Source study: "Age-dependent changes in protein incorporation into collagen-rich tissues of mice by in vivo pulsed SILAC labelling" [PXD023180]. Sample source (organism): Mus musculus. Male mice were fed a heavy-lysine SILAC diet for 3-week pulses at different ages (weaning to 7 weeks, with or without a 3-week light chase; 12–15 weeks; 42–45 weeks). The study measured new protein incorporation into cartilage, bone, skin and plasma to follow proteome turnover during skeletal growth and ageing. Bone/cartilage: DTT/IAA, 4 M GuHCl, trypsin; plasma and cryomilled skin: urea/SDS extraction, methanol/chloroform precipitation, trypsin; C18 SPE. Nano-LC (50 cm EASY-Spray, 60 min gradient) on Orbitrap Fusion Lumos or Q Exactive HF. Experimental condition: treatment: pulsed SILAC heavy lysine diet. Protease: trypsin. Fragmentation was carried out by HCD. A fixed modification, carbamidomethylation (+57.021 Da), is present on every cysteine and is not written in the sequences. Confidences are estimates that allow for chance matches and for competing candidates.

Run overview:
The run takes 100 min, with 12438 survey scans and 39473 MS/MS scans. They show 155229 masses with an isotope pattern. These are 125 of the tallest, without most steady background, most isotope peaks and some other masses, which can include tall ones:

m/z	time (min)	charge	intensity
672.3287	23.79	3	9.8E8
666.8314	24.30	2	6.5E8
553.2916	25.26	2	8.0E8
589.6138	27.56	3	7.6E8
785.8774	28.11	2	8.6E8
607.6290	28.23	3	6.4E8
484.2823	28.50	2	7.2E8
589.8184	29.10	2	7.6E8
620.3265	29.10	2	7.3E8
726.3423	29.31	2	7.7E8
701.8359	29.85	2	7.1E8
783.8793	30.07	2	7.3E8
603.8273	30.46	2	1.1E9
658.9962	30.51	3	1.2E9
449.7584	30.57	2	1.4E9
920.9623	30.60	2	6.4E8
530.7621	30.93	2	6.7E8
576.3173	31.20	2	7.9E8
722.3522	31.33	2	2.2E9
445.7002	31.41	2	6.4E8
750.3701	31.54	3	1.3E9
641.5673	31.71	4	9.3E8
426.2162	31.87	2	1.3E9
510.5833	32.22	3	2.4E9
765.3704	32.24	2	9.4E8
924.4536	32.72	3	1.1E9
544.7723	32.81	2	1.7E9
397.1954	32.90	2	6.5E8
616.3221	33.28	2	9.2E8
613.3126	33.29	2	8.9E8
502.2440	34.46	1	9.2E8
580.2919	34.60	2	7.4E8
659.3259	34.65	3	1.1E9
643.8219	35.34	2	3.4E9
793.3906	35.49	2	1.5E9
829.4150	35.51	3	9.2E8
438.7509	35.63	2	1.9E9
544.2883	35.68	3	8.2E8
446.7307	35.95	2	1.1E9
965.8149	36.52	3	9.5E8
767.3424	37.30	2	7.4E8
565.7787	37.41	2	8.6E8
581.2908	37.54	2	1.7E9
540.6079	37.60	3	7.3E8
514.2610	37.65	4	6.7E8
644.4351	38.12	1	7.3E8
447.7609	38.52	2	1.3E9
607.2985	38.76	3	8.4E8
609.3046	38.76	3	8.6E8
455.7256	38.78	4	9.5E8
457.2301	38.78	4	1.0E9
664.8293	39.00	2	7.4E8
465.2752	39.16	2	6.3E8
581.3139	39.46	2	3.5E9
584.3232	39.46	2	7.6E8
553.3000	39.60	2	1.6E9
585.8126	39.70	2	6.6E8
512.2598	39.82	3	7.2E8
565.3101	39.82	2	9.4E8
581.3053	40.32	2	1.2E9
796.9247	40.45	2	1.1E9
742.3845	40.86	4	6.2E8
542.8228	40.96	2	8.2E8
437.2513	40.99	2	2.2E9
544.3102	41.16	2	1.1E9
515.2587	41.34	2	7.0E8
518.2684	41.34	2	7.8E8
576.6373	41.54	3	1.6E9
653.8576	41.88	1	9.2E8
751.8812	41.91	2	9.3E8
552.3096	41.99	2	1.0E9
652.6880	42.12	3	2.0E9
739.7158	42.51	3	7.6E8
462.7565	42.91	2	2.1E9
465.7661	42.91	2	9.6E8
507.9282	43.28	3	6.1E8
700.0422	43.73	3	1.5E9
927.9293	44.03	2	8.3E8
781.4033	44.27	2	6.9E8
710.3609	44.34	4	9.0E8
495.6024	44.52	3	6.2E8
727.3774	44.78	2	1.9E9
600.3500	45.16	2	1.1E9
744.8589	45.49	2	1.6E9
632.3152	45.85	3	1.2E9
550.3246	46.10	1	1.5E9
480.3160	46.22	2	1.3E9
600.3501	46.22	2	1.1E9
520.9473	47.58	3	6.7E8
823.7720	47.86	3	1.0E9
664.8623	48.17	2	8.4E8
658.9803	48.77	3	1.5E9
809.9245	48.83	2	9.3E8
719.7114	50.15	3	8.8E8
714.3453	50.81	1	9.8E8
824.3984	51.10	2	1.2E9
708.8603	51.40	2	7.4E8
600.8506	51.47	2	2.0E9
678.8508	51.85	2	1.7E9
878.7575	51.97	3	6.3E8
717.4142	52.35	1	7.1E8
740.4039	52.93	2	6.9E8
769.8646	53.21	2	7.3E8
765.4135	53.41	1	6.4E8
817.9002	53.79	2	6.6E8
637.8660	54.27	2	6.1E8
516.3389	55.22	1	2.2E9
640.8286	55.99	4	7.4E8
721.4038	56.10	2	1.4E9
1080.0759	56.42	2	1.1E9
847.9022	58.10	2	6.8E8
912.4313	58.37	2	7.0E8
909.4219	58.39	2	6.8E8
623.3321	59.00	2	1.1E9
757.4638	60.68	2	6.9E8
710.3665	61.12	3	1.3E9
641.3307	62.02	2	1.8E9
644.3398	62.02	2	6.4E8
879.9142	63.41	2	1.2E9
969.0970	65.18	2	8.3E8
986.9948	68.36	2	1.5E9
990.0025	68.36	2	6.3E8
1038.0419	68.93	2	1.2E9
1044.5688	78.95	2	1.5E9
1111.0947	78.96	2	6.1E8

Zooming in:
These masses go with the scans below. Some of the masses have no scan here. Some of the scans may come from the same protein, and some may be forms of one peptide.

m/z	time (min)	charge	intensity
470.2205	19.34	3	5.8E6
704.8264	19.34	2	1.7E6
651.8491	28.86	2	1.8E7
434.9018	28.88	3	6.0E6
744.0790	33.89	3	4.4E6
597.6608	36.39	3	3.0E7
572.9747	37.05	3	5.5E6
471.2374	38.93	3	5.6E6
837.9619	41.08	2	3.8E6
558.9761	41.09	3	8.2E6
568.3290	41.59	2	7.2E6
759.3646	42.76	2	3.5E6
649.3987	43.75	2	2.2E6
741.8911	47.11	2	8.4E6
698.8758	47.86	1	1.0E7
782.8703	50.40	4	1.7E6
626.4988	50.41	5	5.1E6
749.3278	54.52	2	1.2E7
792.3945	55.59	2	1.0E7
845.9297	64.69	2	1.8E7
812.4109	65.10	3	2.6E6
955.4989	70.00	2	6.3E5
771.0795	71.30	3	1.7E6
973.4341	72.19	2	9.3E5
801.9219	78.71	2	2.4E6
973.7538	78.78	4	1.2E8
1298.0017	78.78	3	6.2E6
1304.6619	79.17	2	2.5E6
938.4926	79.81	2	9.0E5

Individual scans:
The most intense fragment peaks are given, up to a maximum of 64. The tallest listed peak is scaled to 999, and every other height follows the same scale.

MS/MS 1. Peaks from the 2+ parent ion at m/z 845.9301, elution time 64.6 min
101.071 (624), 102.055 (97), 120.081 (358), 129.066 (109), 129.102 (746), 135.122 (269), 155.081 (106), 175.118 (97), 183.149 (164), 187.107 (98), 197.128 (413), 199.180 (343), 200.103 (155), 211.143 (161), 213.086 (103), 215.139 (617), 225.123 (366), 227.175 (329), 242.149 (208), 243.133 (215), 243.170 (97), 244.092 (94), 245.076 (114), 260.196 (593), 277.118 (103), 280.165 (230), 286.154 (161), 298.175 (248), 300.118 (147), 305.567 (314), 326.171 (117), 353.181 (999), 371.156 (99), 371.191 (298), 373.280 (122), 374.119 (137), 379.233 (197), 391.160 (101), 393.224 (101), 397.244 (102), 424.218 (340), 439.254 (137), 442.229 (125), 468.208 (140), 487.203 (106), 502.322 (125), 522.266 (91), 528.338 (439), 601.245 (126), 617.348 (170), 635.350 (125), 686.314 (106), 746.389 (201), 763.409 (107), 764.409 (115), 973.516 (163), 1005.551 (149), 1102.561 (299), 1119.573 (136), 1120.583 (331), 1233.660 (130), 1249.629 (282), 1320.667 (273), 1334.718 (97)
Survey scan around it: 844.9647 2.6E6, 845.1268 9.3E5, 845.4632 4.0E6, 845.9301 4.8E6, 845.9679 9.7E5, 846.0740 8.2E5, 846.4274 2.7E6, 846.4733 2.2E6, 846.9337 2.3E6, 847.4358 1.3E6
Peak labels:
260.196,y2
373.280,y3
502.322,y4
617.348,y5
746.389,y6
973.516,y8
1102.561,y9
1249.629,y10
1320.667,y11
243.133,b2
371.191,b3
442.229,b4
243.170,y2-NH3
225.123,b2-H2O
353.181,b3-H2O
424.218,b4-H2O
102.055,a1
215.139,a2
200.103,int QA
242.149,int LQ
244.092,int EN
245.076,int ED
277.118,int FE
374.119,int EDE
391.160,int FEN
487.203,int IEDE
101.071,imm. Q
120.081,imm. F
Rank 1: ELQAFENIEDEIKL
How sure: firm

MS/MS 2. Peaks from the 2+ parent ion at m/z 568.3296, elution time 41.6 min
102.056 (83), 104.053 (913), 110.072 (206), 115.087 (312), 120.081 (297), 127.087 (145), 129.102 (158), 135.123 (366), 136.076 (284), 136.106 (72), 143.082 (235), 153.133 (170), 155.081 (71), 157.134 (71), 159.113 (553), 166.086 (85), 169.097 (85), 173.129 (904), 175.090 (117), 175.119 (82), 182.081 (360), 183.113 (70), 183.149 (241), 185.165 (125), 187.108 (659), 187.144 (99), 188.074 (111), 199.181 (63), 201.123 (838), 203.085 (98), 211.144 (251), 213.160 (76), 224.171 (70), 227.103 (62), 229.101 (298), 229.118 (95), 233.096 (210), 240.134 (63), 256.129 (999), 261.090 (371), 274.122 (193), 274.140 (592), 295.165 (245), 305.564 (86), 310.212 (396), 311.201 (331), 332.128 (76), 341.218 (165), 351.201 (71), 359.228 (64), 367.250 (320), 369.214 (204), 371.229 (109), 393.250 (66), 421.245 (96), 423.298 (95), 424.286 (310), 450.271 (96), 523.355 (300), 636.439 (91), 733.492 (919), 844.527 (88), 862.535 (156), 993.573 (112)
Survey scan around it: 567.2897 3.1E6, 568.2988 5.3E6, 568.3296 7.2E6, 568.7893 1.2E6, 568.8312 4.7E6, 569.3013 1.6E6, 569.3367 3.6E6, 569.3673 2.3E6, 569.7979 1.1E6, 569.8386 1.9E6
Peak labels:
153.133,y1
224.171,y2
311.201,y3
424.286,y4
523.355,y5
636.439,y6
733.492,y7
367.250,y7++
862.535,y8
993.573,y9
143.082,b2
274.122,b3
135.123,y1-H2O
136.106,y1-NH3
310.212,y6-NH3++
844.527,y8-H2O
115.087,a2
332.128,int AME
371.229,int VISA
423.298,int PIVI
102.056,imm. E
104.053,imm. M
Rank 1: AAMEPIVISAK[Label:13C(6)]
How sure: firm

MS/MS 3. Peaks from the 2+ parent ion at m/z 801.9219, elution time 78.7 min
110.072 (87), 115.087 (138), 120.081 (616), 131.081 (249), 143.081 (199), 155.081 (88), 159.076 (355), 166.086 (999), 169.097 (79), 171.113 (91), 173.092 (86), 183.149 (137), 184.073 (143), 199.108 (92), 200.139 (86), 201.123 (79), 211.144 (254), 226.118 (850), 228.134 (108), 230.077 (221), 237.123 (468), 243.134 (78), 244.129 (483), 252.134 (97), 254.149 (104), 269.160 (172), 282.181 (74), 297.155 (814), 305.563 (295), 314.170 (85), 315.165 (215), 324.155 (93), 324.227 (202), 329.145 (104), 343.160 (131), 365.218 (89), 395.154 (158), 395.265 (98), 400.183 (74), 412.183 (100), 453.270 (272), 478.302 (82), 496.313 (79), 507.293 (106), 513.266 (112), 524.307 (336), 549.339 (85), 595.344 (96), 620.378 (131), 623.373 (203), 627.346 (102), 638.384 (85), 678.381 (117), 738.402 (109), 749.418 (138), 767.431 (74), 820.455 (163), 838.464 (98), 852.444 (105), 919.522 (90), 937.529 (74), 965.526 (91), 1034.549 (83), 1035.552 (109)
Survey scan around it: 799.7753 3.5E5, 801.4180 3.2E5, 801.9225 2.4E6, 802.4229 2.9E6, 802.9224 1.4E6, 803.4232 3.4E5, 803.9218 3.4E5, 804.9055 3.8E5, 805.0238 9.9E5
Peak labels:
166.086,y1
237.123,y2
324.155,y3
143.081,b2
244.129,b3
315.165,b4
638.384,b7
767.431,b8
838.464,b9
937.529,b10
226.118,b3-H2O
297.155,b4-H2O
507.293,b6-H2O
620.378,b7-H2O
749.418,b8-H2O
820.455,b9-H2O
919.522,b10-H2O
1034.549,b11-H2O
115.087,a2
131.081,int SA-CO
155.081,int AT-H2O
159.076,int SA
169.097,int AP
171.113,int AV
173.092,int AT
183.149,int PL-CO
200.139,int NL-CO
201.123,int LS
211.144,int PL
228.134,int NL
230.077,int DN
243.134,int LE
282.181,int APL
314.170,int LEA
324.227,int PLL
329.145,int VDN
343.160,int DNL
395.265,int APLL
400.183,int AVDN
453.270,int PLLE
524.307,int PLLEA
623.373,int PLLEAV
120.081,imm. F
Rank 1: AATAPLLEAVDNLSAF
How sure: firm

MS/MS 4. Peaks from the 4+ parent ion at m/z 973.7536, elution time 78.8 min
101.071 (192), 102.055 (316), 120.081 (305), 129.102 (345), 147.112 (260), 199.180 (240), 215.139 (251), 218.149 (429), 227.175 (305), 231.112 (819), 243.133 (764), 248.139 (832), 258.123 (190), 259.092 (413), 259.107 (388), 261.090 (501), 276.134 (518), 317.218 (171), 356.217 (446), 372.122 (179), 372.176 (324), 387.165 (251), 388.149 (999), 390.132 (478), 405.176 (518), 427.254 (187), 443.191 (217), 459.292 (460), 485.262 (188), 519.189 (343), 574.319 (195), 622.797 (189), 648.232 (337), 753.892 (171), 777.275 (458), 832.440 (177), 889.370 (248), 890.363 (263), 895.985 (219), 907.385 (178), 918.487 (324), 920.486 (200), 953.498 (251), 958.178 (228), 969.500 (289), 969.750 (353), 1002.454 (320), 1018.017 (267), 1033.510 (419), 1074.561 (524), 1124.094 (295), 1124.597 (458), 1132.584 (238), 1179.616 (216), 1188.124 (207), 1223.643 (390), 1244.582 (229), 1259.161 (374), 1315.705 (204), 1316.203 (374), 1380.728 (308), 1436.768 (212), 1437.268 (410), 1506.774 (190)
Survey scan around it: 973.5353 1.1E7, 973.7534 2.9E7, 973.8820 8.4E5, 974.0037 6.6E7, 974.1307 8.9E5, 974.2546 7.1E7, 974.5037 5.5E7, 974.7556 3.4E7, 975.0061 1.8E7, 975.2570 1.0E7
Peak labels:
147.112,y1
218.149,y2
317.218,y3
459.292,y5
574.319,y6
918.487,y9
1033.510,y10
1132.584,y11
1506.774,y15
753.892,y15++
895.985,y18++
953.498,y19++
1018.017,y20++
1074.561,y21++
1124.094,y22++
1188.124,y23++
1223.643,y24++
1259.161,y25++
1315.705,y26++
920.486,y27+++
1436.768,y28++
958.178,y28+++
276.134,b2
405.176,b3
907.385,b7
129.102,y1-H2O
1179.616,y23-NH3++
258.123,b2-H2O
259.107,b2-NH3
387.165,b3-H2O
388.149,b3-NH3
519.189,b4-NH3
648.232,b5-NH3
777.275,b6-NH3
889.370,b7-H2O
890.363,b7-NH3
1002.454,b8-H2O
1244.582,b10-H2O
101.071,a1
248.139,a2
969.500,parent-NH3++++
199.180,int LI-CO
215.139,int EL-CO
227.175,int LI
243.133,int EL
259.092,int EE
261.090,int EM
356.217,int ELI
372.122,int EME-H2O
372.176,int EEL
390.132,int EME
427.254,int LELA
485.262,int EELI
102.055,imm. E
120.081,imm. F
969.750,parent-NH3++++ 13C
1124.597,y22++ 13C
1316.203,y26++ 13C
1437.268,y28++ 13C
Rank 1: QFEMEELILELAAQVLEDKGVGFGLVDSEKDAAVAK
How sure: firm

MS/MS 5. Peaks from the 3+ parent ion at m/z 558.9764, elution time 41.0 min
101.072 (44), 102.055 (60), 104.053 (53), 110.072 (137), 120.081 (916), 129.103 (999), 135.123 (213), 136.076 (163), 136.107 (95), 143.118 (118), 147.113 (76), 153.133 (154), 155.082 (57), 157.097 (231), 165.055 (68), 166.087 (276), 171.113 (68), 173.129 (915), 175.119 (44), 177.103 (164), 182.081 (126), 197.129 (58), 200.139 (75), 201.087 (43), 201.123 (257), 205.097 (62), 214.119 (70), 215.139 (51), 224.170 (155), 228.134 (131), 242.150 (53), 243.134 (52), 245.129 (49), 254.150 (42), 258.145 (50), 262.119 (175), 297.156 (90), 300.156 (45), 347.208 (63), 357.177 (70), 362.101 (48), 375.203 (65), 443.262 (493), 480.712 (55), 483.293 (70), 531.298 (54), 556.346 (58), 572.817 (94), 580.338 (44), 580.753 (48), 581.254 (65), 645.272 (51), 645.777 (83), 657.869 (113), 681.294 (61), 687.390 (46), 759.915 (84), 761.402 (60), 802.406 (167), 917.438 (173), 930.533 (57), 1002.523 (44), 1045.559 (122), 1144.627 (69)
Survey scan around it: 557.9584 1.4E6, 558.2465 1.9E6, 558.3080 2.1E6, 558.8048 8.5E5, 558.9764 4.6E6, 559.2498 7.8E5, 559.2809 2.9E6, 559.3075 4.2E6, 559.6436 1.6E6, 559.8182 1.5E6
Peak labels:
153.133,y1
224.170,y2
580.338,y6
930.533,y9
1045.559,y10
1144.627,y11
572.817,y11++
657.869,y13++
759.915,y15++
157.097,b2
214.119,b3
531.298,b6
135.123,y1-H2O
136.107,y1-NH3
129.103,a2
242.150,int AAV
262.119,int GFG
357.177,int DAAV
375.203,int GFGL
102.055,imm. E
120.081,imm. F
Rank 1: GVGFGLVDSEK[Label:13C(6)]DAAVAK[Label:13C(6)]
How sure: firm

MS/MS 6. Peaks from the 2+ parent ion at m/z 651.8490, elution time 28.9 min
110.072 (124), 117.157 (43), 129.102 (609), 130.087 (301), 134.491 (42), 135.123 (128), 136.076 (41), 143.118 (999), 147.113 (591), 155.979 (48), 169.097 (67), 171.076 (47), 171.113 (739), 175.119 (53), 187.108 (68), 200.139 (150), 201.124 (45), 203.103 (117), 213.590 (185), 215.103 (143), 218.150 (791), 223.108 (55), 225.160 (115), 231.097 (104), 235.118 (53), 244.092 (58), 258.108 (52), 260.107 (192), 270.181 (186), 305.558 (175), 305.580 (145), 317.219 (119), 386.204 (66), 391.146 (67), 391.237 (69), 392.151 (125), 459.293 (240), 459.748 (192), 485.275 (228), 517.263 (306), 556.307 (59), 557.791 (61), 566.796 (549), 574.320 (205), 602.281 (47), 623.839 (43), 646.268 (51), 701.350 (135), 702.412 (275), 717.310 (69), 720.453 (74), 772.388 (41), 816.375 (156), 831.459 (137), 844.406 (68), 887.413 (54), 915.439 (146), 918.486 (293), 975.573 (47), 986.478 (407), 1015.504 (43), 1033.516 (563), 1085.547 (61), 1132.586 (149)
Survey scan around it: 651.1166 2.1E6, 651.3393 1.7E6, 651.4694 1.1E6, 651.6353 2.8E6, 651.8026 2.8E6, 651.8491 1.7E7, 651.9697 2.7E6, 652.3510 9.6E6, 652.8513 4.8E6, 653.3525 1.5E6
Compared with scan 4, the neutral mass is about 2589.30 Da lighter. Shared peaks include that scan's y1, y2, y3, y5, y6, y9, y10 and y11.
Peak labels:
147.113,y1
218.150,y2
317.219,y3
459.293,y5
574.320,y6
702.412,y7
831.459,y8
918.486,y9
459.748,y9++
1033.516,y10
517.263,y10++
1132.586,y11
566.796,y11++
171.113,b2
270.181,b3
844.406,b8
915.439,b9
986.478,b10
1085.547,b11
129.102,y1-H2O
130.087,y1-NH3
200.139,y2-H2O
201.124,y2-NH3
556.307,y6-H2O
1015.504,y10-H2O
557.791,y11-H2O++
143.118,a2
187.108,int VD-CO
215.103,int VD
258.108,int DAA
386.204,int KDAA
Rank 1: GLVDSEKDAAVAK
How sure: firm

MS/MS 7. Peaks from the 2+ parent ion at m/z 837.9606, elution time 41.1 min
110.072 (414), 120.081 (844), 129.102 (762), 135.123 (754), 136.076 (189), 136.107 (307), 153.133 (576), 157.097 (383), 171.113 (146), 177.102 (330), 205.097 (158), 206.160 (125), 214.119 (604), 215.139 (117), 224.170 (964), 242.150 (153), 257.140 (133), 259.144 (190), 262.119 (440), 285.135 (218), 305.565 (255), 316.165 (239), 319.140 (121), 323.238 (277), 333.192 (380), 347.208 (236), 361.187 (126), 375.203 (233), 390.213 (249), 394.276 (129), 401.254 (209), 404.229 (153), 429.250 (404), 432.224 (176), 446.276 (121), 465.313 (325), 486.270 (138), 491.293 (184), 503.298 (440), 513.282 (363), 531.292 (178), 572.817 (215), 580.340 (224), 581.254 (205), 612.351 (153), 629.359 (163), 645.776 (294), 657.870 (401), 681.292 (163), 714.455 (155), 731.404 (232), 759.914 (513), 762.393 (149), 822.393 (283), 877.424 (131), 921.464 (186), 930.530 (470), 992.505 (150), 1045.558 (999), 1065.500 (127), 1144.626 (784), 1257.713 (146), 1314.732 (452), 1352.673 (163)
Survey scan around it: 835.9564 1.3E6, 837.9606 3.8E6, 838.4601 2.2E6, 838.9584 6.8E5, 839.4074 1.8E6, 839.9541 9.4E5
The same neutral mass as scan 5, in a different charge state and at about the same time. The peaks in common include scan 5's y2, y6, y9, y10, y11, y11++, y13++ and y15++.
Peak labels:
153.133,y1
224.170,y2
323.238,y3
394.276,y4
465.313,y5
580.340,y6
714.455,y7
930.530,y9
1045.558,y10
1144.626,y11
572.817,y11++
1257.713,y12
629.359,y12++
1314.732,y13
657.870,y13++
731.404,y14++
759.914,y15++
157.097,b2
214.119,b3
361.187,b4
531.292,b6
1352.673,b14
135.123,y1-H2O
136.107,y1-NH3
206.160,y2-H2O
513.282,b6-H2O
612.351,b7-H2O
129.102,a2
333.192,a4
503.298,a6
171.113,int GL
177.102,int GF-CO
205.097,int GF
242.150,int AAV
262.119,int GFG
375.203,int GFGL
120.081,imm. F
Rank 1: GVGFGLVDSEK[Label:13C(6)]DAAVAK[Label:13C(6)]
How sure: firm

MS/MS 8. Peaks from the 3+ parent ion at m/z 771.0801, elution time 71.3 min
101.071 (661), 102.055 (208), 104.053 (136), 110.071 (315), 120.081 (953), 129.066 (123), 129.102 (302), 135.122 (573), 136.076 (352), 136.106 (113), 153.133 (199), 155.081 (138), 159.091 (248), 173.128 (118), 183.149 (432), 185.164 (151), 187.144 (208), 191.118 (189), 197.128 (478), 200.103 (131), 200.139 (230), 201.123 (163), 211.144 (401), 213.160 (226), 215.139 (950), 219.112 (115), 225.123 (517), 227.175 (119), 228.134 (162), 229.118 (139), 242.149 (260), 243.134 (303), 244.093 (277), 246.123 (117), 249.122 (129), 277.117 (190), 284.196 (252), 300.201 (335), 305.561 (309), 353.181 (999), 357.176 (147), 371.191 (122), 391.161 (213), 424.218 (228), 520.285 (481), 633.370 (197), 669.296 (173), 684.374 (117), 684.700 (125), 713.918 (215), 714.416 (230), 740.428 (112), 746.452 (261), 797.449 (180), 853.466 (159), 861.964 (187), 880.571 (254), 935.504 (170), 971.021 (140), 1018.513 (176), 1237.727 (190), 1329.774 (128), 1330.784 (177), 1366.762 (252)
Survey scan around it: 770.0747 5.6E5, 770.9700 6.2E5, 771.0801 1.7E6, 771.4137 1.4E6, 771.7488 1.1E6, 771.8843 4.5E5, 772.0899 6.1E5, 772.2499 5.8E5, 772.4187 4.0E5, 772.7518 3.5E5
Compared with scan 1, this peptide measures about 620.37 Da heavier. Shared peaks include scan 1's b2 and b3. Moved by the same mass: scan 1's y2 to 880.571 (y7 here), y5 to 1237.727 (y10 here), y6 to 1366.762 (y11 here).
Peak labels:
153.133,y1
300.201,y2
520.285,y4
633.370,y5
746.452,y6
880.571,y7
1237.727,y10
1366.762,y11
740.428,y12++
797.449,y13++
861.964,y14++
935.504,y15++
971.021,y16++
243.134,b2
371.191,b3
135.122,y1-H2O
136.106,y1-NH3
225.123,b2-H2O
353.181,b3-H2O
424.218,b4-H2O
102.055,a1
215.139,a2
191.118,int AF-CO
200.103,int QA
200.139,int NI-CO
219.112,int AF
227.175,int LI
228.134,int NI
242.149,int LQ
244.093,int EN
249.122,int FE-CO
277.117,int FE
284.196,int LIG
357.176,int ENI
391.161,int FEN
101.071,imm. Q
120.081,imm. F
136.076,imm. Y
Rank 1: ELQAFENIEDEIK[Label:13C(6)]LIGYFK[Label:13C(6)]
How sure: firm

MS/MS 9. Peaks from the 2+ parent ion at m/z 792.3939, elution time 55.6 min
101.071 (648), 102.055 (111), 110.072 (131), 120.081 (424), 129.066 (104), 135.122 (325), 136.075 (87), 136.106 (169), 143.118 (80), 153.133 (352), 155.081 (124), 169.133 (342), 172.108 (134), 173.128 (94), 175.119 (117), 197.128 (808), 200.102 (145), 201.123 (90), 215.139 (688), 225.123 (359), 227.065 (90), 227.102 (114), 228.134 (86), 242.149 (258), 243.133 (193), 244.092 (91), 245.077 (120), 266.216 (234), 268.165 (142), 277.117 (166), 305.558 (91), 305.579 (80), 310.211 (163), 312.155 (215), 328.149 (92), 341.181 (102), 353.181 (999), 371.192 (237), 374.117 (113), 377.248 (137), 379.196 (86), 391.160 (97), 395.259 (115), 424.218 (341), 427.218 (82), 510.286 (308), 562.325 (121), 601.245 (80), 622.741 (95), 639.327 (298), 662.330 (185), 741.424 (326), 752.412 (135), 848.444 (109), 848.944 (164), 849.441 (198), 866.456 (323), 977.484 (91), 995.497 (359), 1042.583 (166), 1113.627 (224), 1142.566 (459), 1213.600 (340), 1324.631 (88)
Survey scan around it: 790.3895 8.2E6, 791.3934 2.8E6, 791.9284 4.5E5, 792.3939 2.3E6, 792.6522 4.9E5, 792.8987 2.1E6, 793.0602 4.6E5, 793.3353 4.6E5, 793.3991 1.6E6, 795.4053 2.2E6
Against scan 8, the neutral mass is about 727.45 Da lighter. The peaks in common include that scan's b2, b3 and y1. Shifted by that mass: that scan's y10 to 510.286 (y4 here), y11 to 639.327 (y5 here).
Peak labels:
153.133,y1
266.216,y2
395.259,y3
510.286,y4
639.327,y5
752.412,y6
866.456,y7
995.497,y8
1142.566,y9
1213.600,y10
243.133,b2
371.192,b3
135.122,y1-H2O
136.106,y1-NH3
377.248,y3-H2O
848.444,y7-H2O
977.484,y8-H2O
1324.631,y11-NH3
662.330,y11-H2O++
225.123,b2-H2O
353.181,b3-H2O
424.218,b4-H2O
102.055,a1
215.139,a2
172.108,int QA-CO
200.102,int QA
227.065,int ED-H2O
228.134,int NI
242.149,int LQ
244.092,int EN
245.077,int ED
277.117,int FE
374.117,int EDE
391.160,int FEN
101.071,imm. Q
120.081,imm. F
Rank 1: ELQAFENIEDEIK[Label:13C(6)]
How sure: firm

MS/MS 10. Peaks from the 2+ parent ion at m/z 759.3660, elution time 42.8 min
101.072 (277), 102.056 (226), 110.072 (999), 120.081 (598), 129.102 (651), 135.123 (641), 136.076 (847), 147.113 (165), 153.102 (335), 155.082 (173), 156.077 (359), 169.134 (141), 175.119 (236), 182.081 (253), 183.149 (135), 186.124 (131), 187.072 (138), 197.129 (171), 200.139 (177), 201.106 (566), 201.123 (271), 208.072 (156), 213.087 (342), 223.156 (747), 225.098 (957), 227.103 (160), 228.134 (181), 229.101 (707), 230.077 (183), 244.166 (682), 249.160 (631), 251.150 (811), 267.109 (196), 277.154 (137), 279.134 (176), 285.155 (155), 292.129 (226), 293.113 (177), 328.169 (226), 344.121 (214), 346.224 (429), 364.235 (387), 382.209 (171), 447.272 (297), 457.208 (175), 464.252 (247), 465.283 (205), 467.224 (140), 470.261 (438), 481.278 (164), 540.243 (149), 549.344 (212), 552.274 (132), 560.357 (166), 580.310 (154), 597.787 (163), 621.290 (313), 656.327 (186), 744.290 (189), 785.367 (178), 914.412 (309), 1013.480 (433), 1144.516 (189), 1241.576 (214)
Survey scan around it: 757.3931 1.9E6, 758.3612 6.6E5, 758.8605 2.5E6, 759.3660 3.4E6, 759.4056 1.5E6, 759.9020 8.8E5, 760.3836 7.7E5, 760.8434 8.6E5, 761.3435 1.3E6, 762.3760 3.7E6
Peak labels:
147.113,y1
244.166,y2
470.261,y4
656.327,y6
785.367,y7
914.412,y8
1013.480,y9
1144.516,y10
1241.576,y11
621.290,y11++
277.154,b2
129.102,y1-H2O
249.160,a2
328.169,int PMV
102.056,imm. E
136.076,imm. Y
Rank 1: YLPMVEEGEPEPK
How sure: firm

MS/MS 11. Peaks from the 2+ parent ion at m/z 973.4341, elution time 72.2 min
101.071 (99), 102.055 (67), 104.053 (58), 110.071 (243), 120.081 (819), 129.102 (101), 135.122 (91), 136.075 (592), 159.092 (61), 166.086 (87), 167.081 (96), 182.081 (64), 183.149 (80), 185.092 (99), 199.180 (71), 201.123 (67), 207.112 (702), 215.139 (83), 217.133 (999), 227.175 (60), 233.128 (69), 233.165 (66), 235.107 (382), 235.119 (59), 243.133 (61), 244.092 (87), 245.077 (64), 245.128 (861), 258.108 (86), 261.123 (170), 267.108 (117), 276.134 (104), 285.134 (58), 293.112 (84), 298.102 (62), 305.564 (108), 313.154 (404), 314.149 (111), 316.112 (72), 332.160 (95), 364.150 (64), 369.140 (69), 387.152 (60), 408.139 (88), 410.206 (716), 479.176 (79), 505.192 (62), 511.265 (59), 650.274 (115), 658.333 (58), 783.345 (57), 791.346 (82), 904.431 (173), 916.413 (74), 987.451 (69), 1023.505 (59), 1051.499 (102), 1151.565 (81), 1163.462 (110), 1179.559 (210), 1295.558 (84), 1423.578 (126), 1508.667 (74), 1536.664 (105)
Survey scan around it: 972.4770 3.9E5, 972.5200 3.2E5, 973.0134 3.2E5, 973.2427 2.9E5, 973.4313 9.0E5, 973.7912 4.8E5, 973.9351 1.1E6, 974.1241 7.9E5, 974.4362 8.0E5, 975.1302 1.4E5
Peak labels:
166.086,y1
313.154,y2
410.206,y3
235.107,b2
364.150,b3
479.176,b4
1163.462,b10
1423.578,b12
1536.664,b13
207.112,a2
1508.667,a13
217.133,int PF-CO
233.128,int PY-CO
235.119,int HP
245.077,int ED
245.128,int PF
258.108,int DAA
261.123,int PY
285.134,int FH
293.112,int YE
298.102,int EDA-H2O
316.112,int EDA
387.152,int EDAA
408.139,int YED
511.265,int HPYI
102.055,imm. E
110.071,imm. H
120.081,imm. F
136.075,imm. Y
Rank 1: AYEDAAEEFHPYIPFF
How sure: firm

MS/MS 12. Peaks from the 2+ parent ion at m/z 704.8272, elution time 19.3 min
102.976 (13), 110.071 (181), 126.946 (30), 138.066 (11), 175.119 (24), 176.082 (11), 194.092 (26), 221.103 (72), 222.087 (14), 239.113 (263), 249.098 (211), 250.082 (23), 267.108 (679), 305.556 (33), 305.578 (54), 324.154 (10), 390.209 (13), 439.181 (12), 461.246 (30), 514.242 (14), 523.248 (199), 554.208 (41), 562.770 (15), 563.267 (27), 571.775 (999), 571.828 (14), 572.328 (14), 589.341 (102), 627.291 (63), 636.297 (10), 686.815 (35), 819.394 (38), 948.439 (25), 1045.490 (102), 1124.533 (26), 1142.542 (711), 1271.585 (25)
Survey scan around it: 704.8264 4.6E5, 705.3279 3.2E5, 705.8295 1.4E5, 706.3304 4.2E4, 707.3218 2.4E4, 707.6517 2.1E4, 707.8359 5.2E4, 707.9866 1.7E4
Peak labels:
175.119,y1
390.209,y3
461.246,y4
589.341,y5
819.394,y7
948.439,y8
1045.490,y9
523.248,y9++
1142.542,y10
571.775,y10++
1271.585,y11
636.297,y11++
267.108,b2
514.242,y9-H2O++
1124.533,y10-H2O
562.770,y10-H2O++
563.267,y10-NH3++
627.291,y11-H2O++
249.098,b2-H2O
239.113,a2
324.154,int EPP
439.181,int PPED
554.208,int PPEDD
110.071,imm. H
Rank 1: HEPPEDDKASQR
How sure: firm

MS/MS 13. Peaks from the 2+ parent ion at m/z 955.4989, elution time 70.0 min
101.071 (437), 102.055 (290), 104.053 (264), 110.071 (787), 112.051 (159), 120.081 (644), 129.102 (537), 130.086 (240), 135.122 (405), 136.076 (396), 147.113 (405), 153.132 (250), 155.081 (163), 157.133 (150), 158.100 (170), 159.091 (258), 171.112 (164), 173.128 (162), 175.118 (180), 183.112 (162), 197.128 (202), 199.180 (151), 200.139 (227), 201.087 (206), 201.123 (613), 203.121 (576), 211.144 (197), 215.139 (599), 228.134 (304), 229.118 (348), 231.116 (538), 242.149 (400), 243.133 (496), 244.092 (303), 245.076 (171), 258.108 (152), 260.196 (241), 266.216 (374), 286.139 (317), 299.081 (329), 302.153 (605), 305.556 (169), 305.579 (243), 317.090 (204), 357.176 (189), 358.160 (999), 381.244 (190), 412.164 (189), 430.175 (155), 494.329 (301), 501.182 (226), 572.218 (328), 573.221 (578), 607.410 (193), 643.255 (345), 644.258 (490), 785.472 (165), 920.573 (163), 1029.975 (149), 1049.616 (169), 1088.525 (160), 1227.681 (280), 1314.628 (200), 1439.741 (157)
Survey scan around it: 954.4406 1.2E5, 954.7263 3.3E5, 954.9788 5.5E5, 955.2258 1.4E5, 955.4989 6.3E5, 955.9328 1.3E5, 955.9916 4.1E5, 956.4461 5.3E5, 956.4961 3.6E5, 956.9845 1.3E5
Peak labels:
153.132,y1
266.216,y2
381.244,y3
494.329,y4
607.410,y5
920.573,y8
1049.616,y9
1439.741,y13
243.133,b2
358.160,b3
135.122,y1-H2O
215.139,a2
286.139,int DLG
102.055,imm. E
104.053,imm. M
Rank 1: IEDLGDSMEEALILDIK[Label:13C(6)]
How sure: good

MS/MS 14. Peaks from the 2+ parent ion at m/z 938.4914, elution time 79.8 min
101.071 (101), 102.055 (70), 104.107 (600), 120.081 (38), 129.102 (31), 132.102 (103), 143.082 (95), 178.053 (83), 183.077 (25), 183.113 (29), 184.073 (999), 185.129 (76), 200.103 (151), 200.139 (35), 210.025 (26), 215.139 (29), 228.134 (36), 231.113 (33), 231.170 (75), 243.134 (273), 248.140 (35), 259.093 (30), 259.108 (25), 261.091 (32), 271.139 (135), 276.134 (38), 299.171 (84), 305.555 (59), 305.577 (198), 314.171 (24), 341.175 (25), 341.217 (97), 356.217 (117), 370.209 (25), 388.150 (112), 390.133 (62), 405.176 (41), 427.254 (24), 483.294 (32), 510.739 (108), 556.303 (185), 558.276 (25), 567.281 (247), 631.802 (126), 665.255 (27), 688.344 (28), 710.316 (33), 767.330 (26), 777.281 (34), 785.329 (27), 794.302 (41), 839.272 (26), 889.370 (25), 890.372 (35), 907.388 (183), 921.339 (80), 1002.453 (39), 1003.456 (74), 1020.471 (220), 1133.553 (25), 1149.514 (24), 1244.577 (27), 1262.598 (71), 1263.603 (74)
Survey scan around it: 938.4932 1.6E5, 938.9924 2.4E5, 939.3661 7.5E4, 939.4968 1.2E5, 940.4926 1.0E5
Against scan 4, this peptide measures about 2016.02 Da lighter. Recurring here: scan 4's b2, b3 and b7.
Peak labels:
132.102,y1
231.170,y2
276.134,b2
405.176,b3
665.255,b5
794.302,b6
907.388,b7
1020.471,b8
1133.553,b9
1262.598,b10
341.217,y3-H2O
259.108,b2-NH3
388.150,b3-NH3
777.281,b6-NH3
889.370,b7-H2O
1002.453,b8-H2O
1244.577,b10-H2O
101.071,a1
248.140,a2
271.139,int AAQ
299.171,int AQV
314.171,int ELA
356.217,int ELI
370.209,int AAQV
390.133,int EME
427.254,int LELA
102.055,imm. E
120.081,imm. F
1263.603,b10 13C
Rank 1: QFEMEELILELAAQVL
How sure: firm

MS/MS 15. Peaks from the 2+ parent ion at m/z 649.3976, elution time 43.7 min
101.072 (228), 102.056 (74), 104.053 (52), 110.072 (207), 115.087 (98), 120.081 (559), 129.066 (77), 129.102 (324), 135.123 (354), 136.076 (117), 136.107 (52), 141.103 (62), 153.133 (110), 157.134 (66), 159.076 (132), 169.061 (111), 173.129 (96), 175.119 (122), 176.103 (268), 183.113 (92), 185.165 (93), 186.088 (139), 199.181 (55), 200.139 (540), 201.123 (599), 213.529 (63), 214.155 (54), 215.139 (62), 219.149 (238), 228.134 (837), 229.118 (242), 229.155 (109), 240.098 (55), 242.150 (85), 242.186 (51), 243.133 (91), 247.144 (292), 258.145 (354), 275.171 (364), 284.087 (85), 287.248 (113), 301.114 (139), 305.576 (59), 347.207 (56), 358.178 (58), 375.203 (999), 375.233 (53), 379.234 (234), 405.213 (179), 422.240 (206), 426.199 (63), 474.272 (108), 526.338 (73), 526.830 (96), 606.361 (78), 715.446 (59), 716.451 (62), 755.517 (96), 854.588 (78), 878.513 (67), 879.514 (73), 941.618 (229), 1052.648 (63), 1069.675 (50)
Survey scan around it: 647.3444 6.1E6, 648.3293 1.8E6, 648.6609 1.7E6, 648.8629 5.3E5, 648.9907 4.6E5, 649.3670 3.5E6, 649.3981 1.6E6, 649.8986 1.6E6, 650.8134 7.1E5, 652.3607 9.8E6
Peak labels:
153.133,y1
287.248,y2
755.517,y6
854.588,y7
941.618,y8
1069.675,y9
229.118,b2
135.123,y1-H2O
136.107,y1-NH3
1052.648,y9-NH3
526.338,y9-H2O++
526.830,y9-NH3++
426.199,b4-H2O
201.123,a2
101.072,imm. Q
Rank 1: DLQSVQNLLK[Label:13C(6)]K[Label:13C(6)]
How sure: good

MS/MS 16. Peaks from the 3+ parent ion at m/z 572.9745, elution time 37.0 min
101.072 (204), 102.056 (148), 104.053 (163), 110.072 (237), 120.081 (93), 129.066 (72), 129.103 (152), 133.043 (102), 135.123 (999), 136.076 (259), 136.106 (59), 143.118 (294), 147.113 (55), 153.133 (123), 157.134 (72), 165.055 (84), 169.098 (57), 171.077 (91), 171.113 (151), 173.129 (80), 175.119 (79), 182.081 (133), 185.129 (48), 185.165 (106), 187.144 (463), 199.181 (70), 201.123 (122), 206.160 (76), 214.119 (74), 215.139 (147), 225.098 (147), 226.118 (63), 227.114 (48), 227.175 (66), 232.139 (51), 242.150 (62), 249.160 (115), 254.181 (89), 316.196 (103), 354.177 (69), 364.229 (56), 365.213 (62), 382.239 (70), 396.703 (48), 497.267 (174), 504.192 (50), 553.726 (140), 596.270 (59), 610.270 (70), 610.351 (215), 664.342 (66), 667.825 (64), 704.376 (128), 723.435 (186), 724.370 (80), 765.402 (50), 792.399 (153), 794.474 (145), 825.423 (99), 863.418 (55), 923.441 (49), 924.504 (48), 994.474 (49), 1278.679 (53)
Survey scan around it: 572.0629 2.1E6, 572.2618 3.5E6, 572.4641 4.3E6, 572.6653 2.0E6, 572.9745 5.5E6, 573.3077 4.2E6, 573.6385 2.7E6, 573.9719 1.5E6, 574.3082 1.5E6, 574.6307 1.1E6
Peak labels:
153.133,y1
254.181,y2
382.239,y3
497.267,y4
610.351,y5
723.435,y6
794.474,y7
1278.679,y11
215.139,b2
664.342,b6
792.399,b7
396.703,b7++
923.441,b8
994.474,b9
135.123,y1-H2O
136.106,y1-NH3
364.229,y3-H2O
365.213,y3-NH3
187.144,a2
354.177,int PQQ
101.072,imm. Q
104.053,imm. M
110.072,imm. H
Rank 1: TLSHPQQMALLDQTK[Label:13C(6)]
How sure: firm

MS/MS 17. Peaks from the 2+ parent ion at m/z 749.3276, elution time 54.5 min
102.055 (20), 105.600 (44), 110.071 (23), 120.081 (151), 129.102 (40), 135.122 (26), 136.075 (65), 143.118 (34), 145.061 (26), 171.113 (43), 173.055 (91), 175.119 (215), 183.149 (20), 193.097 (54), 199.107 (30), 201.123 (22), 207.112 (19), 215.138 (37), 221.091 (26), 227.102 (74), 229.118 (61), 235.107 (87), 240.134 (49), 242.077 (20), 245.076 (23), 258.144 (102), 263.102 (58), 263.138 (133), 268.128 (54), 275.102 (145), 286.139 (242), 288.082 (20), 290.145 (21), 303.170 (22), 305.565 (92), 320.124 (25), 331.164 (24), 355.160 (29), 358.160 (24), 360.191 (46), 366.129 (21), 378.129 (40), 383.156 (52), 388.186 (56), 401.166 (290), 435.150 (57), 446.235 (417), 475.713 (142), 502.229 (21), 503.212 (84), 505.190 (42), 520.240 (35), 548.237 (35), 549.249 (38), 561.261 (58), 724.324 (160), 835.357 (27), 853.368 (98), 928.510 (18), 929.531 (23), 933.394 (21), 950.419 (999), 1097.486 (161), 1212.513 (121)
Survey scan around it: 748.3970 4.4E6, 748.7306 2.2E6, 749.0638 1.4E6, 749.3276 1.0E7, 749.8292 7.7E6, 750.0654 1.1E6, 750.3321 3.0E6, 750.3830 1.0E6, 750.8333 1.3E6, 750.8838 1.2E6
Peak labels:
175.119,y1
290.145,y2
446.235,y4
561.261,y5
724.324,y6
853.368,y7
950.419,y8
475.713,y8++
1097.486,y9
549.249,y9++
1212.513,y10
173.055,b2
286.139,b3
401.166,b4
548.237,b5
835.357,y7-H2O
933.394,y8-NH3
268.128,b3-H2O
383.156,b4-H2O
145.061,a2
258.144,a3
520.240,a5
143.118,int GL-CO
171.113,int GL
199.107,int PE-CO
201.123,int LD-CO
227.102,int PE
229.118,int LD
235.107,int DF-CO
263.102,int DF
505.190,int PEYD
102.055,imm. E
120.081,imm. F
136.075,imm. Y
Rank 1: DGLDFPEYDGVDR
How sure: firm

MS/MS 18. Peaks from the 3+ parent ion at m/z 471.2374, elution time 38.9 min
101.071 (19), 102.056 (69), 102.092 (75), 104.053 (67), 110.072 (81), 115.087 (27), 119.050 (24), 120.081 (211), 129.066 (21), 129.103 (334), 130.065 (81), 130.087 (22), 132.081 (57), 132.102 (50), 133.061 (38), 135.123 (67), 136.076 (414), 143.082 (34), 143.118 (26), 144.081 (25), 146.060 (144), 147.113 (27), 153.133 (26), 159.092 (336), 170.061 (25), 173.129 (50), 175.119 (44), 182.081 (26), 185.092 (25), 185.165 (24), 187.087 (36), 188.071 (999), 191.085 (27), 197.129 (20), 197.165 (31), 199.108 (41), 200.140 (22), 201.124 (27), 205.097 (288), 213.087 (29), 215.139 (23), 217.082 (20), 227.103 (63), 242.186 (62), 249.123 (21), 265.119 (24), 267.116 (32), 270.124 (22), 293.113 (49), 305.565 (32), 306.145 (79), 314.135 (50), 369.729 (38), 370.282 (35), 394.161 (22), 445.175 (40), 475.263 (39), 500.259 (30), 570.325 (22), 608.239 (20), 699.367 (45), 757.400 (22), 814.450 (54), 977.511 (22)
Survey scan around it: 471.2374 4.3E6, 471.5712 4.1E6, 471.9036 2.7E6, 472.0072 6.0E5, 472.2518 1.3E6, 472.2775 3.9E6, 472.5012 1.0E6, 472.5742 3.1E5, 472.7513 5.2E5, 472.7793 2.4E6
Peak labels:
205.097,y1
306.145,y2
242.186,b2
370.282,b3
814.450,b7
977.511,b8
187.087,y1-H2O
314.135,int PES
394.161,int YET
445.175,int PESM
608.239,int PESMY
102.056,imm. E
104.053,imm. M
136.076,imm. Y
159.092,imm. W
Rank 1: KLKPESMYETW
How sure: good

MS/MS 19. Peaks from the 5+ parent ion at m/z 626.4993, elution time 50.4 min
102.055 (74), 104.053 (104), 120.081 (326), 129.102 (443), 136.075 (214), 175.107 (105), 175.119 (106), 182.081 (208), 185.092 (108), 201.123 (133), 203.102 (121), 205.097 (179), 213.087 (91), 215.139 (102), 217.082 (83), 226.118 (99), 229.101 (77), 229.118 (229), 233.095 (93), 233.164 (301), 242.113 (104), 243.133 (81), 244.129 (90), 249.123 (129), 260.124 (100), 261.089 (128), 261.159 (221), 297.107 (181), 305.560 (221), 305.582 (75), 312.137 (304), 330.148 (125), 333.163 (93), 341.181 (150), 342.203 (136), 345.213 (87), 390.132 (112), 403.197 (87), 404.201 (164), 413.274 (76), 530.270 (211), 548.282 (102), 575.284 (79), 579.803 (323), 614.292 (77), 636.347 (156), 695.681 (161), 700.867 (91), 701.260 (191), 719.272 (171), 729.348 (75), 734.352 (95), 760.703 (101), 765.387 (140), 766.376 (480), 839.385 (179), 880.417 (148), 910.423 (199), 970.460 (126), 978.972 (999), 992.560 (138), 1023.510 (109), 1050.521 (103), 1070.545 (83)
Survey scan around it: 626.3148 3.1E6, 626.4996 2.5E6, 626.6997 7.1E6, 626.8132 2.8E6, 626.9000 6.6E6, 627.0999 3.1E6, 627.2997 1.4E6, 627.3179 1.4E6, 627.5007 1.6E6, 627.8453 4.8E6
Peak labels:
175.119,y1
530.270,y8++
579.803,y9++
636.347,y10++
700.867,y11++
765.387,y12++
978.972,y16++
695.681,y17+++
766.376,y19+++
261.089,b2
390.132,b3
719.272,b6
970.460,y16-NH3++
701.260,b6-H2O
233.095,a2
312.137,int PMT-H2O
330.148,int PMT
341.181,int PDK
342.203,int EIV
102.055,imm. E
104.053,imm. M
120.081,imm. F
Rank 1: MEEPMTIPDKPNSEEEIVSFVEEHRR
How sure: good

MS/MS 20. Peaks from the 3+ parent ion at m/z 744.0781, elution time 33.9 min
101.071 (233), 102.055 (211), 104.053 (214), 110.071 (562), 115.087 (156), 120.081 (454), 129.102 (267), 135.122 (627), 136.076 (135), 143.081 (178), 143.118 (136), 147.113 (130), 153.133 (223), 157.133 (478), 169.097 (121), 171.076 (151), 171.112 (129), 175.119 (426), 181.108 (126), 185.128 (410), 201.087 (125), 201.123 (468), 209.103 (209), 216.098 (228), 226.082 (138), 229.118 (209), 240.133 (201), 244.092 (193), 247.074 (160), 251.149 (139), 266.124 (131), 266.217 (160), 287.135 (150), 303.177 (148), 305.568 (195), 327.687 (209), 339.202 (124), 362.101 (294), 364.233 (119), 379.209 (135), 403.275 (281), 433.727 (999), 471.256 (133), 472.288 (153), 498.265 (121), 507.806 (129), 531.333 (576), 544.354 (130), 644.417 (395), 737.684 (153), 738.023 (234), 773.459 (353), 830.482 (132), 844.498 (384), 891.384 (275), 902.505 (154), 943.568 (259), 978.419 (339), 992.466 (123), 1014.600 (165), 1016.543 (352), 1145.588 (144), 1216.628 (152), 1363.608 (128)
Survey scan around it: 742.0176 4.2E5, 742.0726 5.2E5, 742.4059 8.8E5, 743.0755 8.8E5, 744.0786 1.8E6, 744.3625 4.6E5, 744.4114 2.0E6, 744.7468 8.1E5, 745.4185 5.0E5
Peak labels:
153.133,y1
266.217,y2
403.275,y3
531.333,y5
644.417,y6
902.505,y8
1016.543,y9
1145.588,y10
1216.628,y11
185.128,b2
471.256,b5
773.459,b8
844.498,b9
943.568,b10
472.288,b10++
1014.600,b11
507.806,b11++
135.122,y1-H2O
157.133,a2
240.133,int PAA
266.124,int GAH
287.135,int ASQ
339.202,int PAAV
379.209,int IGAH
101.071,imm. Q
102.055,imm. E
110.071,imm. H
Rank 1: LASQAK[Label:13C(6)]PAAVAAENEEIGAHIK[Label:13C(6)]
How sure: firm

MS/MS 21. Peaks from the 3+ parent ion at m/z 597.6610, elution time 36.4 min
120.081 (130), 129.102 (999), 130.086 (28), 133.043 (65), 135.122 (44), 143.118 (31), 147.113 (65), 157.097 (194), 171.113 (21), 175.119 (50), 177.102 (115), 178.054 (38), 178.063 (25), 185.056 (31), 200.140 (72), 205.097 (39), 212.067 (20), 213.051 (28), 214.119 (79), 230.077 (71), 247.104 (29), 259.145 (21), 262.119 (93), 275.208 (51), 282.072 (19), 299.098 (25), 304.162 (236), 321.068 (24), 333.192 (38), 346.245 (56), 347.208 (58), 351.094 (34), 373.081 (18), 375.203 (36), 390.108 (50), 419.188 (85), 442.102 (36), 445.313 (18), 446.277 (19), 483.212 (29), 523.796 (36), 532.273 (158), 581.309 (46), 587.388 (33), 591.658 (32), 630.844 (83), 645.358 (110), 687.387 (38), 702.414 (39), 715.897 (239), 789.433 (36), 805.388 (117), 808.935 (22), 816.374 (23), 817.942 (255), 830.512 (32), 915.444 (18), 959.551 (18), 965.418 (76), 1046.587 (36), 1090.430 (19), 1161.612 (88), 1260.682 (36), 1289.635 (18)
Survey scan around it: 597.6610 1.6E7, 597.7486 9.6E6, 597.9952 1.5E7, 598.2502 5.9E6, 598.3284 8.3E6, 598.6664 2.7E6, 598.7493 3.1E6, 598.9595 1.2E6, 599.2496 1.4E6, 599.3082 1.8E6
Against scan 5, the neutral mass is about 116.05 Da heavier. The peaks in common include scan 5's b2 and b3. Moved by the same mass, divided by the ion's charge: scan 5's y9 to 1046.587 (y10 here), y10 to 1161.612 (y11 here), y11 to 1260.682 (y12 here), y11++ to 630.844 (y12++ here), y13++ to 715.897 (y14++ here).
Peak labels:
147.113,y1
275.208,y2
346.245,y3
445.313,y4
587.388,y6
702.414,y7
830.512,y8
959.551,y9
1046.587,y10
523.796,y10++
1161.612,y11
581.309,y11++
1260.682,y12
630.844,y12++
687.387,y13++
715.897,y14++
789.433,y15++
817.942,y16++
157.097,b2
214.119,b3
130.086,y1-NH3
808.935,y16-H2O++
129.102,a2
591.658,parent-H2O+++
143.118,int GL-CO
171.113,int GL
177.102,int GF-CO
200.140,int AK
205.097,int GF
262.119,int GFG
375.203,int GFGL
120.081,imm. F
Rank 1: GVGFGLVDSEKDAAVAKK
How sure: firm
Apparently also in the isolation window: DNCCILDER/2 at m/z 597.75, with y1 175.119, b2 230.077, y2 304.162, b3 390.108, y3 419.188, y4 532.273, y5 645.358, y6 805.388, y7 965.418

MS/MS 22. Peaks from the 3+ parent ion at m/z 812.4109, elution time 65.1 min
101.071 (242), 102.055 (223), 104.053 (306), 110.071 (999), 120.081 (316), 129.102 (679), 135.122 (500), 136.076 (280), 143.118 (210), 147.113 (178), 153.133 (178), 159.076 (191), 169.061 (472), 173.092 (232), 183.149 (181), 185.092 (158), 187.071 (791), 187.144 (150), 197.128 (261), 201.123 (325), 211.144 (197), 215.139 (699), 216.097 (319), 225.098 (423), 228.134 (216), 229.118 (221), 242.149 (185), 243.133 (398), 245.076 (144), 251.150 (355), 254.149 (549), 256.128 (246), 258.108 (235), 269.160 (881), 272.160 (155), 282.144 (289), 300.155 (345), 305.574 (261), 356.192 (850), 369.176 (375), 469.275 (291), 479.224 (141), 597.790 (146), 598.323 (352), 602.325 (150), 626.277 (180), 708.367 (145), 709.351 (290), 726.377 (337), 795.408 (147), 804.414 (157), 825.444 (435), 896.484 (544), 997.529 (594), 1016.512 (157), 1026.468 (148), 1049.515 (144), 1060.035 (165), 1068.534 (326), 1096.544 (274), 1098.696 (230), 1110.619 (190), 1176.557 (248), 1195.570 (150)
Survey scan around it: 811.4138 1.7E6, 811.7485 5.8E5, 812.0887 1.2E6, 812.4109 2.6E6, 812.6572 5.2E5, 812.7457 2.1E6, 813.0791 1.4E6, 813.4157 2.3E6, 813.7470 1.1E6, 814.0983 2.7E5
Peak labels:
269.160,y2
356.192,y3
469.275,y4
598.323,y5
726.377,y6
825.444,y7
896.484,y8
997.529,y9
1110.619,y10
804.414,y14++
1068.534,y19++
187.071,b2
300.155,b3
597.790,b11++
251.150,y2-H2O
708.367,y6-H2O
709.351,y6-NH3
795.408,y14-H2O++
1016.512,y18-NH3++
1060.035,y19-NH3++
169.061,b2-H2O
282.144,b3-H2O
369.176,b4-H2O
626.277,b6-H2O
1176.557,b11-H2O
102.055,a1
159.076,a2
272.160,a3
173.092,int TA
187.144,int LT-CO
197.128,int LT-H2O
201.123,int IS
215.139,int LT
216.097,int SQ
225.098,int SH
228.134,int VQ
243.133,int EI
258.108,int QE
101.071,imm. Q
104.053,imm. M
110.071,imm. H
Rank 1: EGISQEALHTQMLTAVQEISHL
How sure: firm

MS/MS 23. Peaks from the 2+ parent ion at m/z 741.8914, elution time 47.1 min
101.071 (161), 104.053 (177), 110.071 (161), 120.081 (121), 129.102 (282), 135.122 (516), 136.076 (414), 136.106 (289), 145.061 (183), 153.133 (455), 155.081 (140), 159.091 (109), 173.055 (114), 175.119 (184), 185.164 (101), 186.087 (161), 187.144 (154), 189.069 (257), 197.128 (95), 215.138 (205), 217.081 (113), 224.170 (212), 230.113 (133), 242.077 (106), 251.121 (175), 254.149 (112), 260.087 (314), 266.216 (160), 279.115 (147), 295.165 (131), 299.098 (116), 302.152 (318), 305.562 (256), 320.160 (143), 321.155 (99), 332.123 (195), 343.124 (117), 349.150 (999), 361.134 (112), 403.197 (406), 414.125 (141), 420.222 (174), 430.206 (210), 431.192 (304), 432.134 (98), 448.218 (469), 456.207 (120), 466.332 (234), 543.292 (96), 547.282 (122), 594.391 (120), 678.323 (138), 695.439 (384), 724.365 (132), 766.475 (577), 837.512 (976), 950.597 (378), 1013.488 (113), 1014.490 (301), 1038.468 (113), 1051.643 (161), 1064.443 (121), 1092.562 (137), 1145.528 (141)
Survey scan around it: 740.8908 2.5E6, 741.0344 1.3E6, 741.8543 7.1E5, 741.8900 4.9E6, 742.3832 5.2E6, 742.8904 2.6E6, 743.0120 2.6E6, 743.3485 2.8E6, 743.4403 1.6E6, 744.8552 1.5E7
Peak labels:
153.133,y1
266.216,y2
466.332,y4
594.391,y5
695.439,y6
766.475,y7
837.512,y8
950.597,y9
1051.643,y10
173.055,b2
260.087,b3
432.134,b5
135.122,y1-H2O
136.106,y1-NH3
242.077,b3-H2O
299.098,b4-H2O
414.125,b5-H2O
145.061,a2
361.134,int SGDT
101.071,imm. Q
Rank 1: GDSGDTLAATQSLLK[Label:13C(6)]
How sure: firm

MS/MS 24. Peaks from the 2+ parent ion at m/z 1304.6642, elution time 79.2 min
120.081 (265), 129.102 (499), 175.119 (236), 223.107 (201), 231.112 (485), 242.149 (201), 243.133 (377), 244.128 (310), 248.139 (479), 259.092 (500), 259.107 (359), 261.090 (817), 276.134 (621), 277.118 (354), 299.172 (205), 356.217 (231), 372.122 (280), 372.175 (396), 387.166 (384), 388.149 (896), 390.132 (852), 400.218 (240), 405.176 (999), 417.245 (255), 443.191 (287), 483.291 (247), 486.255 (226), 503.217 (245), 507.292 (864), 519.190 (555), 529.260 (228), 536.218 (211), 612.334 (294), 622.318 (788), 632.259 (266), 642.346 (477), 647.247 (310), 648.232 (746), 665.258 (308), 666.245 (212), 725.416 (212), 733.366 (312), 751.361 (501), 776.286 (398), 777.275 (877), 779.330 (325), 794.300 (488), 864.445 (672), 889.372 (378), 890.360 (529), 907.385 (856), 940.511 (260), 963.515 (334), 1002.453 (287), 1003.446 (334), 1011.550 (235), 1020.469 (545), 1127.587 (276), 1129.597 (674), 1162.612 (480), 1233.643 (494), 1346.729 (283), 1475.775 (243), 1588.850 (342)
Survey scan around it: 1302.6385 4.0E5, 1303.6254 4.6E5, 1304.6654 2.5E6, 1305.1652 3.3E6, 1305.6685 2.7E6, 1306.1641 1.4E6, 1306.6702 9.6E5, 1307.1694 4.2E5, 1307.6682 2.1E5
Compared with scan 14, the neutral mass is about 732.35 Da heavier. Shared peaks include that scan's b2, b3, b5, b6, b7 and b8. Shifted by that mass: scan 14's y1 to 864.445 (y8 here), y2 to 963.515 (y9 here).
Peak labels:
223.107,y2
507.292,y5
622.318,y6
751.361,y7
864.445,y8
963.515,y9
1162.612,y11
1233.643,y12
1346.729,y13
1475.775,y14
1588.850,y15
276.134,b2
405.176,b3
536.218,b4
665.258,b5
794.300,b6
907.385,b7
1020.469,b8
259.107,b2-NH3
387.166,b3-H2O
388.149,b3-NH3
519.190,b4-NH3
647.247,b5-H2O
648.232,b5-NH3
776.286,b6-H2O
777.275,b6-NH3
889.372,b7-H2O
890.360,b7-NH3
1002.453,b8-H2O
1003.446,b8-NH3
248.139,a2
243.133,int EL
244.128,int DK
259.092,int EE
261.090,int EM
277.118,int FE
299.172,int AQV
356.217,int ELI
372.122,int EME-H2O
372.175,int EEL
390.132,int EME
400.218,int DKGV
486.255,int LEDK
503.217,int MEEL
120.081,imm. F
Rank 1: QFEMEELILELAAQVLEDKGVGF
How sure: firm

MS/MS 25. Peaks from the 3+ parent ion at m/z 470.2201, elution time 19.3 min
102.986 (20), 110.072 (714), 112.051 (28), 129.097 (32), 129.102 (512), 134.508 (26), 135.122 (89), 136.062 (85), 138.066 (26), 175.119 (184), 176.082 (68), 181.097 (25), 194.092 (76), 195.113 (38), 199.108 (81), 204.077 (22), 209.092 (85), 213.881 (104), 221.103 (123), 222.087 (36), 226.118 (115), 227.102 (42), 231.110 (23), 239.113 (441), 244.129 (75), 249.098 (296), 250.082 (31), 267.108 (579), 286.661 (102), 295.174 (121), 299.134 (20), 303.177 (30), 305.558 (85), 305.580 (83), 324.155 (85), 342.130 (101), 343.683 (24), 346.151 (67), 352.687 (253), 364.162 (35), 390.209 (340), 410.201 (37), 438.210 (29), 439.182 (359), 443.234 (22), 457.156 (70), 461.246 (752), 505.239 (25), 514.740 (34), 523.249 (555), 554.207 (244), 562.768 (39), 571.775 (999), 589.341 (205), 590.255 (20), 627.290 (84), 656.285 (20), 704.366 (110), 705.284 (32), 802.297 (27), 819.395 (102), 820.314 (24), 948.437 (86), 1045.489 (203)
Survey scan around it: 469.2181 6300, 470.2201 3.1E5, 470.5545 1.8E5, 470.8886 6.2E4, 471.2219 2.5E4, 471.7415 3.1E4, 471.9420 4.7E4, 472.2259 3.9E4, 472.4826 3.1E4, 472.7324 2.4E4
Same neutral mass as scan 12, in a different charge state and at about the same time. Recurring here: scan 12's y3, y4, y5, y7, y8, y9, y9++ and y10++.
Peak labels:
175.119,y1
303.177,y2
390.209,y3
461.246,y4
589.341,y5
295.174,y5++
704.366,y6
352.687,y6++
819.395,y7
410.201,y7++
948.437,y8
1045.489,y9
523.249,y9++
571.775,y10++
267.108,b2
364.162,b3
231.110,b4++
590.255,b5
705.284,b6
820.314,b7
443.234,y4-H2O
286.661,y5-NH3++
343.683,y6-H2O++
514.740,y9-NH3++
562.768,y10-H2O++
627.290,y11-H2O++
249.098,b2-H2O
346.151,b3-H2O
802.297,b7-H2O
239.113,a2
195.113,int PP
199.108,int EP-CO
209.092,int EP-H2O
227.102,int EP
244.129,int DK
324.155,int EPP
342.130,int PED
439.182,int PPED
457.156,int PEDD
554.207,int PPEDD
656.285,int PEDDKA
110.072,imm. H
Rank 1: HEPPEDDKASQR
How sure: firm

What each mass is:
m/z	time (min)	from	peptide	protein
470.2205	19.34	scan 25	HEPPEDDKASQR	Casq1
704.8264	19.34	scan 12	HEPPEDDKASQR	Casq1
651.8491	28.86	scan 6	GLVDSEKDAAVAK	Casq1
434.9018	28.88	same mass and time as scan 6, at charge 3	GLVDSEKDAAVAK	Casq1
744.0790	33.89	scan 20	LASQAK[Label:13C(6)]PAAVAAENEEIGAHIK[Label:13C(6)]	Tln1
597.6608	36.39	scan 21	GVGFGLVDSEKDAAVAKK	Casq1
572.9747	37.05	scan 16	TLSHPQQMALLDQTK[Label:13C(6)]	Tln1
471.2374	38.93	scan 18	KLKPESMYETW	Casq1
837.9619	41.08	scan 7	GVGFGLVDSEK[Label:13C(6)]DAAVAK[Label:13C(6)]	Casq1
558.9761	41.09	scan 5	GVGFGLVDSEK[Label:13C(6)]DAAVAK[Label:13C(6)]	Casq1
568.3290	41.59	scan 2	AAMEPIVISAK[Label:13C(6)]	Tln1
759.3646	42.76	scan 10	YLPMVEEGEPEPK	Spta1
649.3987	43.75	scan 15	DLQSVQNLLK[Label:13C(6)]K[Label:13C(6)]	Spta1
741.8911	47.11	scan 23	GDSGDTLAATQSLLK[Label:13C(6)]	Spta1
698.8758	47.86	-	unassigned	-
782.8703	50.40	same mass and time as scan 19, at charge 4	MEEPMTIPDKPNSEEEIVSFVEEHRR	Casq1
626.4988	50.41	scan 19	MEEPMTIPDKPNSEEEIVSFVEEHRR	Casq1
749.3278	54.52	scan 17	DGLDFPEYDGVDR	Casq1
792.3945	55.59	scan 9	ELQAFENIEDEIK[Label:13C(6)]	Casq1
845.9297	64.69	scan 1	ELQAFENIEDEIKL	Casq1
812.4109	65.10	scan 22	EGISQEALHTQMLTAVQEISHL	Tln1
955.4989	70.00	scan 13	IEDLGDSMEEALILDIK[Label:13C(6)]	Spta1
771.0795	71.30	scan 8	ELQAFENIEDEIK[Label:13C(6)]LIGYFK[Label:13C(6)]	Casq1
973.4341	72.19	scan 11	AYEDAAEEFHPYIPFF	Casq1
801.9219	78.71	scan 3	AATAPLLEAVDNLSAF	Tln1
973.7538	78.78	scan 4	QFEMEELILELAAQVLEDKGVGFGLVDSEKDAAVAK	Casq1
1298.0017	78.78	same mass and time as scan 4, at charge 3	QFEMEELILELAAQVLEDKGVGFGLVDSEKDAAVAK	Casq1
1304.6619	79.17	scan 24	QFEMEELILELAAQVLEDKGVGF	Casq1
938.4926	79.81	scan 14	QFEMEELILELAAQVL	Casq1

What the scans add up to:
- Scans 1, 4, 5, 6, 7, 8, 9, 11, 12, 14, 17, 18, 19, 21, 24 and 25: 14 peptides of Calsequestrin-1 (Casq1, O09165). These scans cover residues 36-48, 72-120, 169-187, 196-211, 236-261 and 266-276 of its 405 residues.
- Scans 2, 3, 16, 20 and 22: 5 peptides of Talin-1 (Tln1, P26039). These scans cover residues 1560-1575, 1594-1604, 1691-1712, 1752-1766 and 1896-1917 of its 2541 residues.
- Scans 10, 13, 15 and 23: 4 peptides of Spectrin alpha chain, erythrocytic 1 (Spta1, P08032). These scans cover residues 1742-1752, 1843-1857, 2212-2228 and 2302-2314 of its 2415 residues.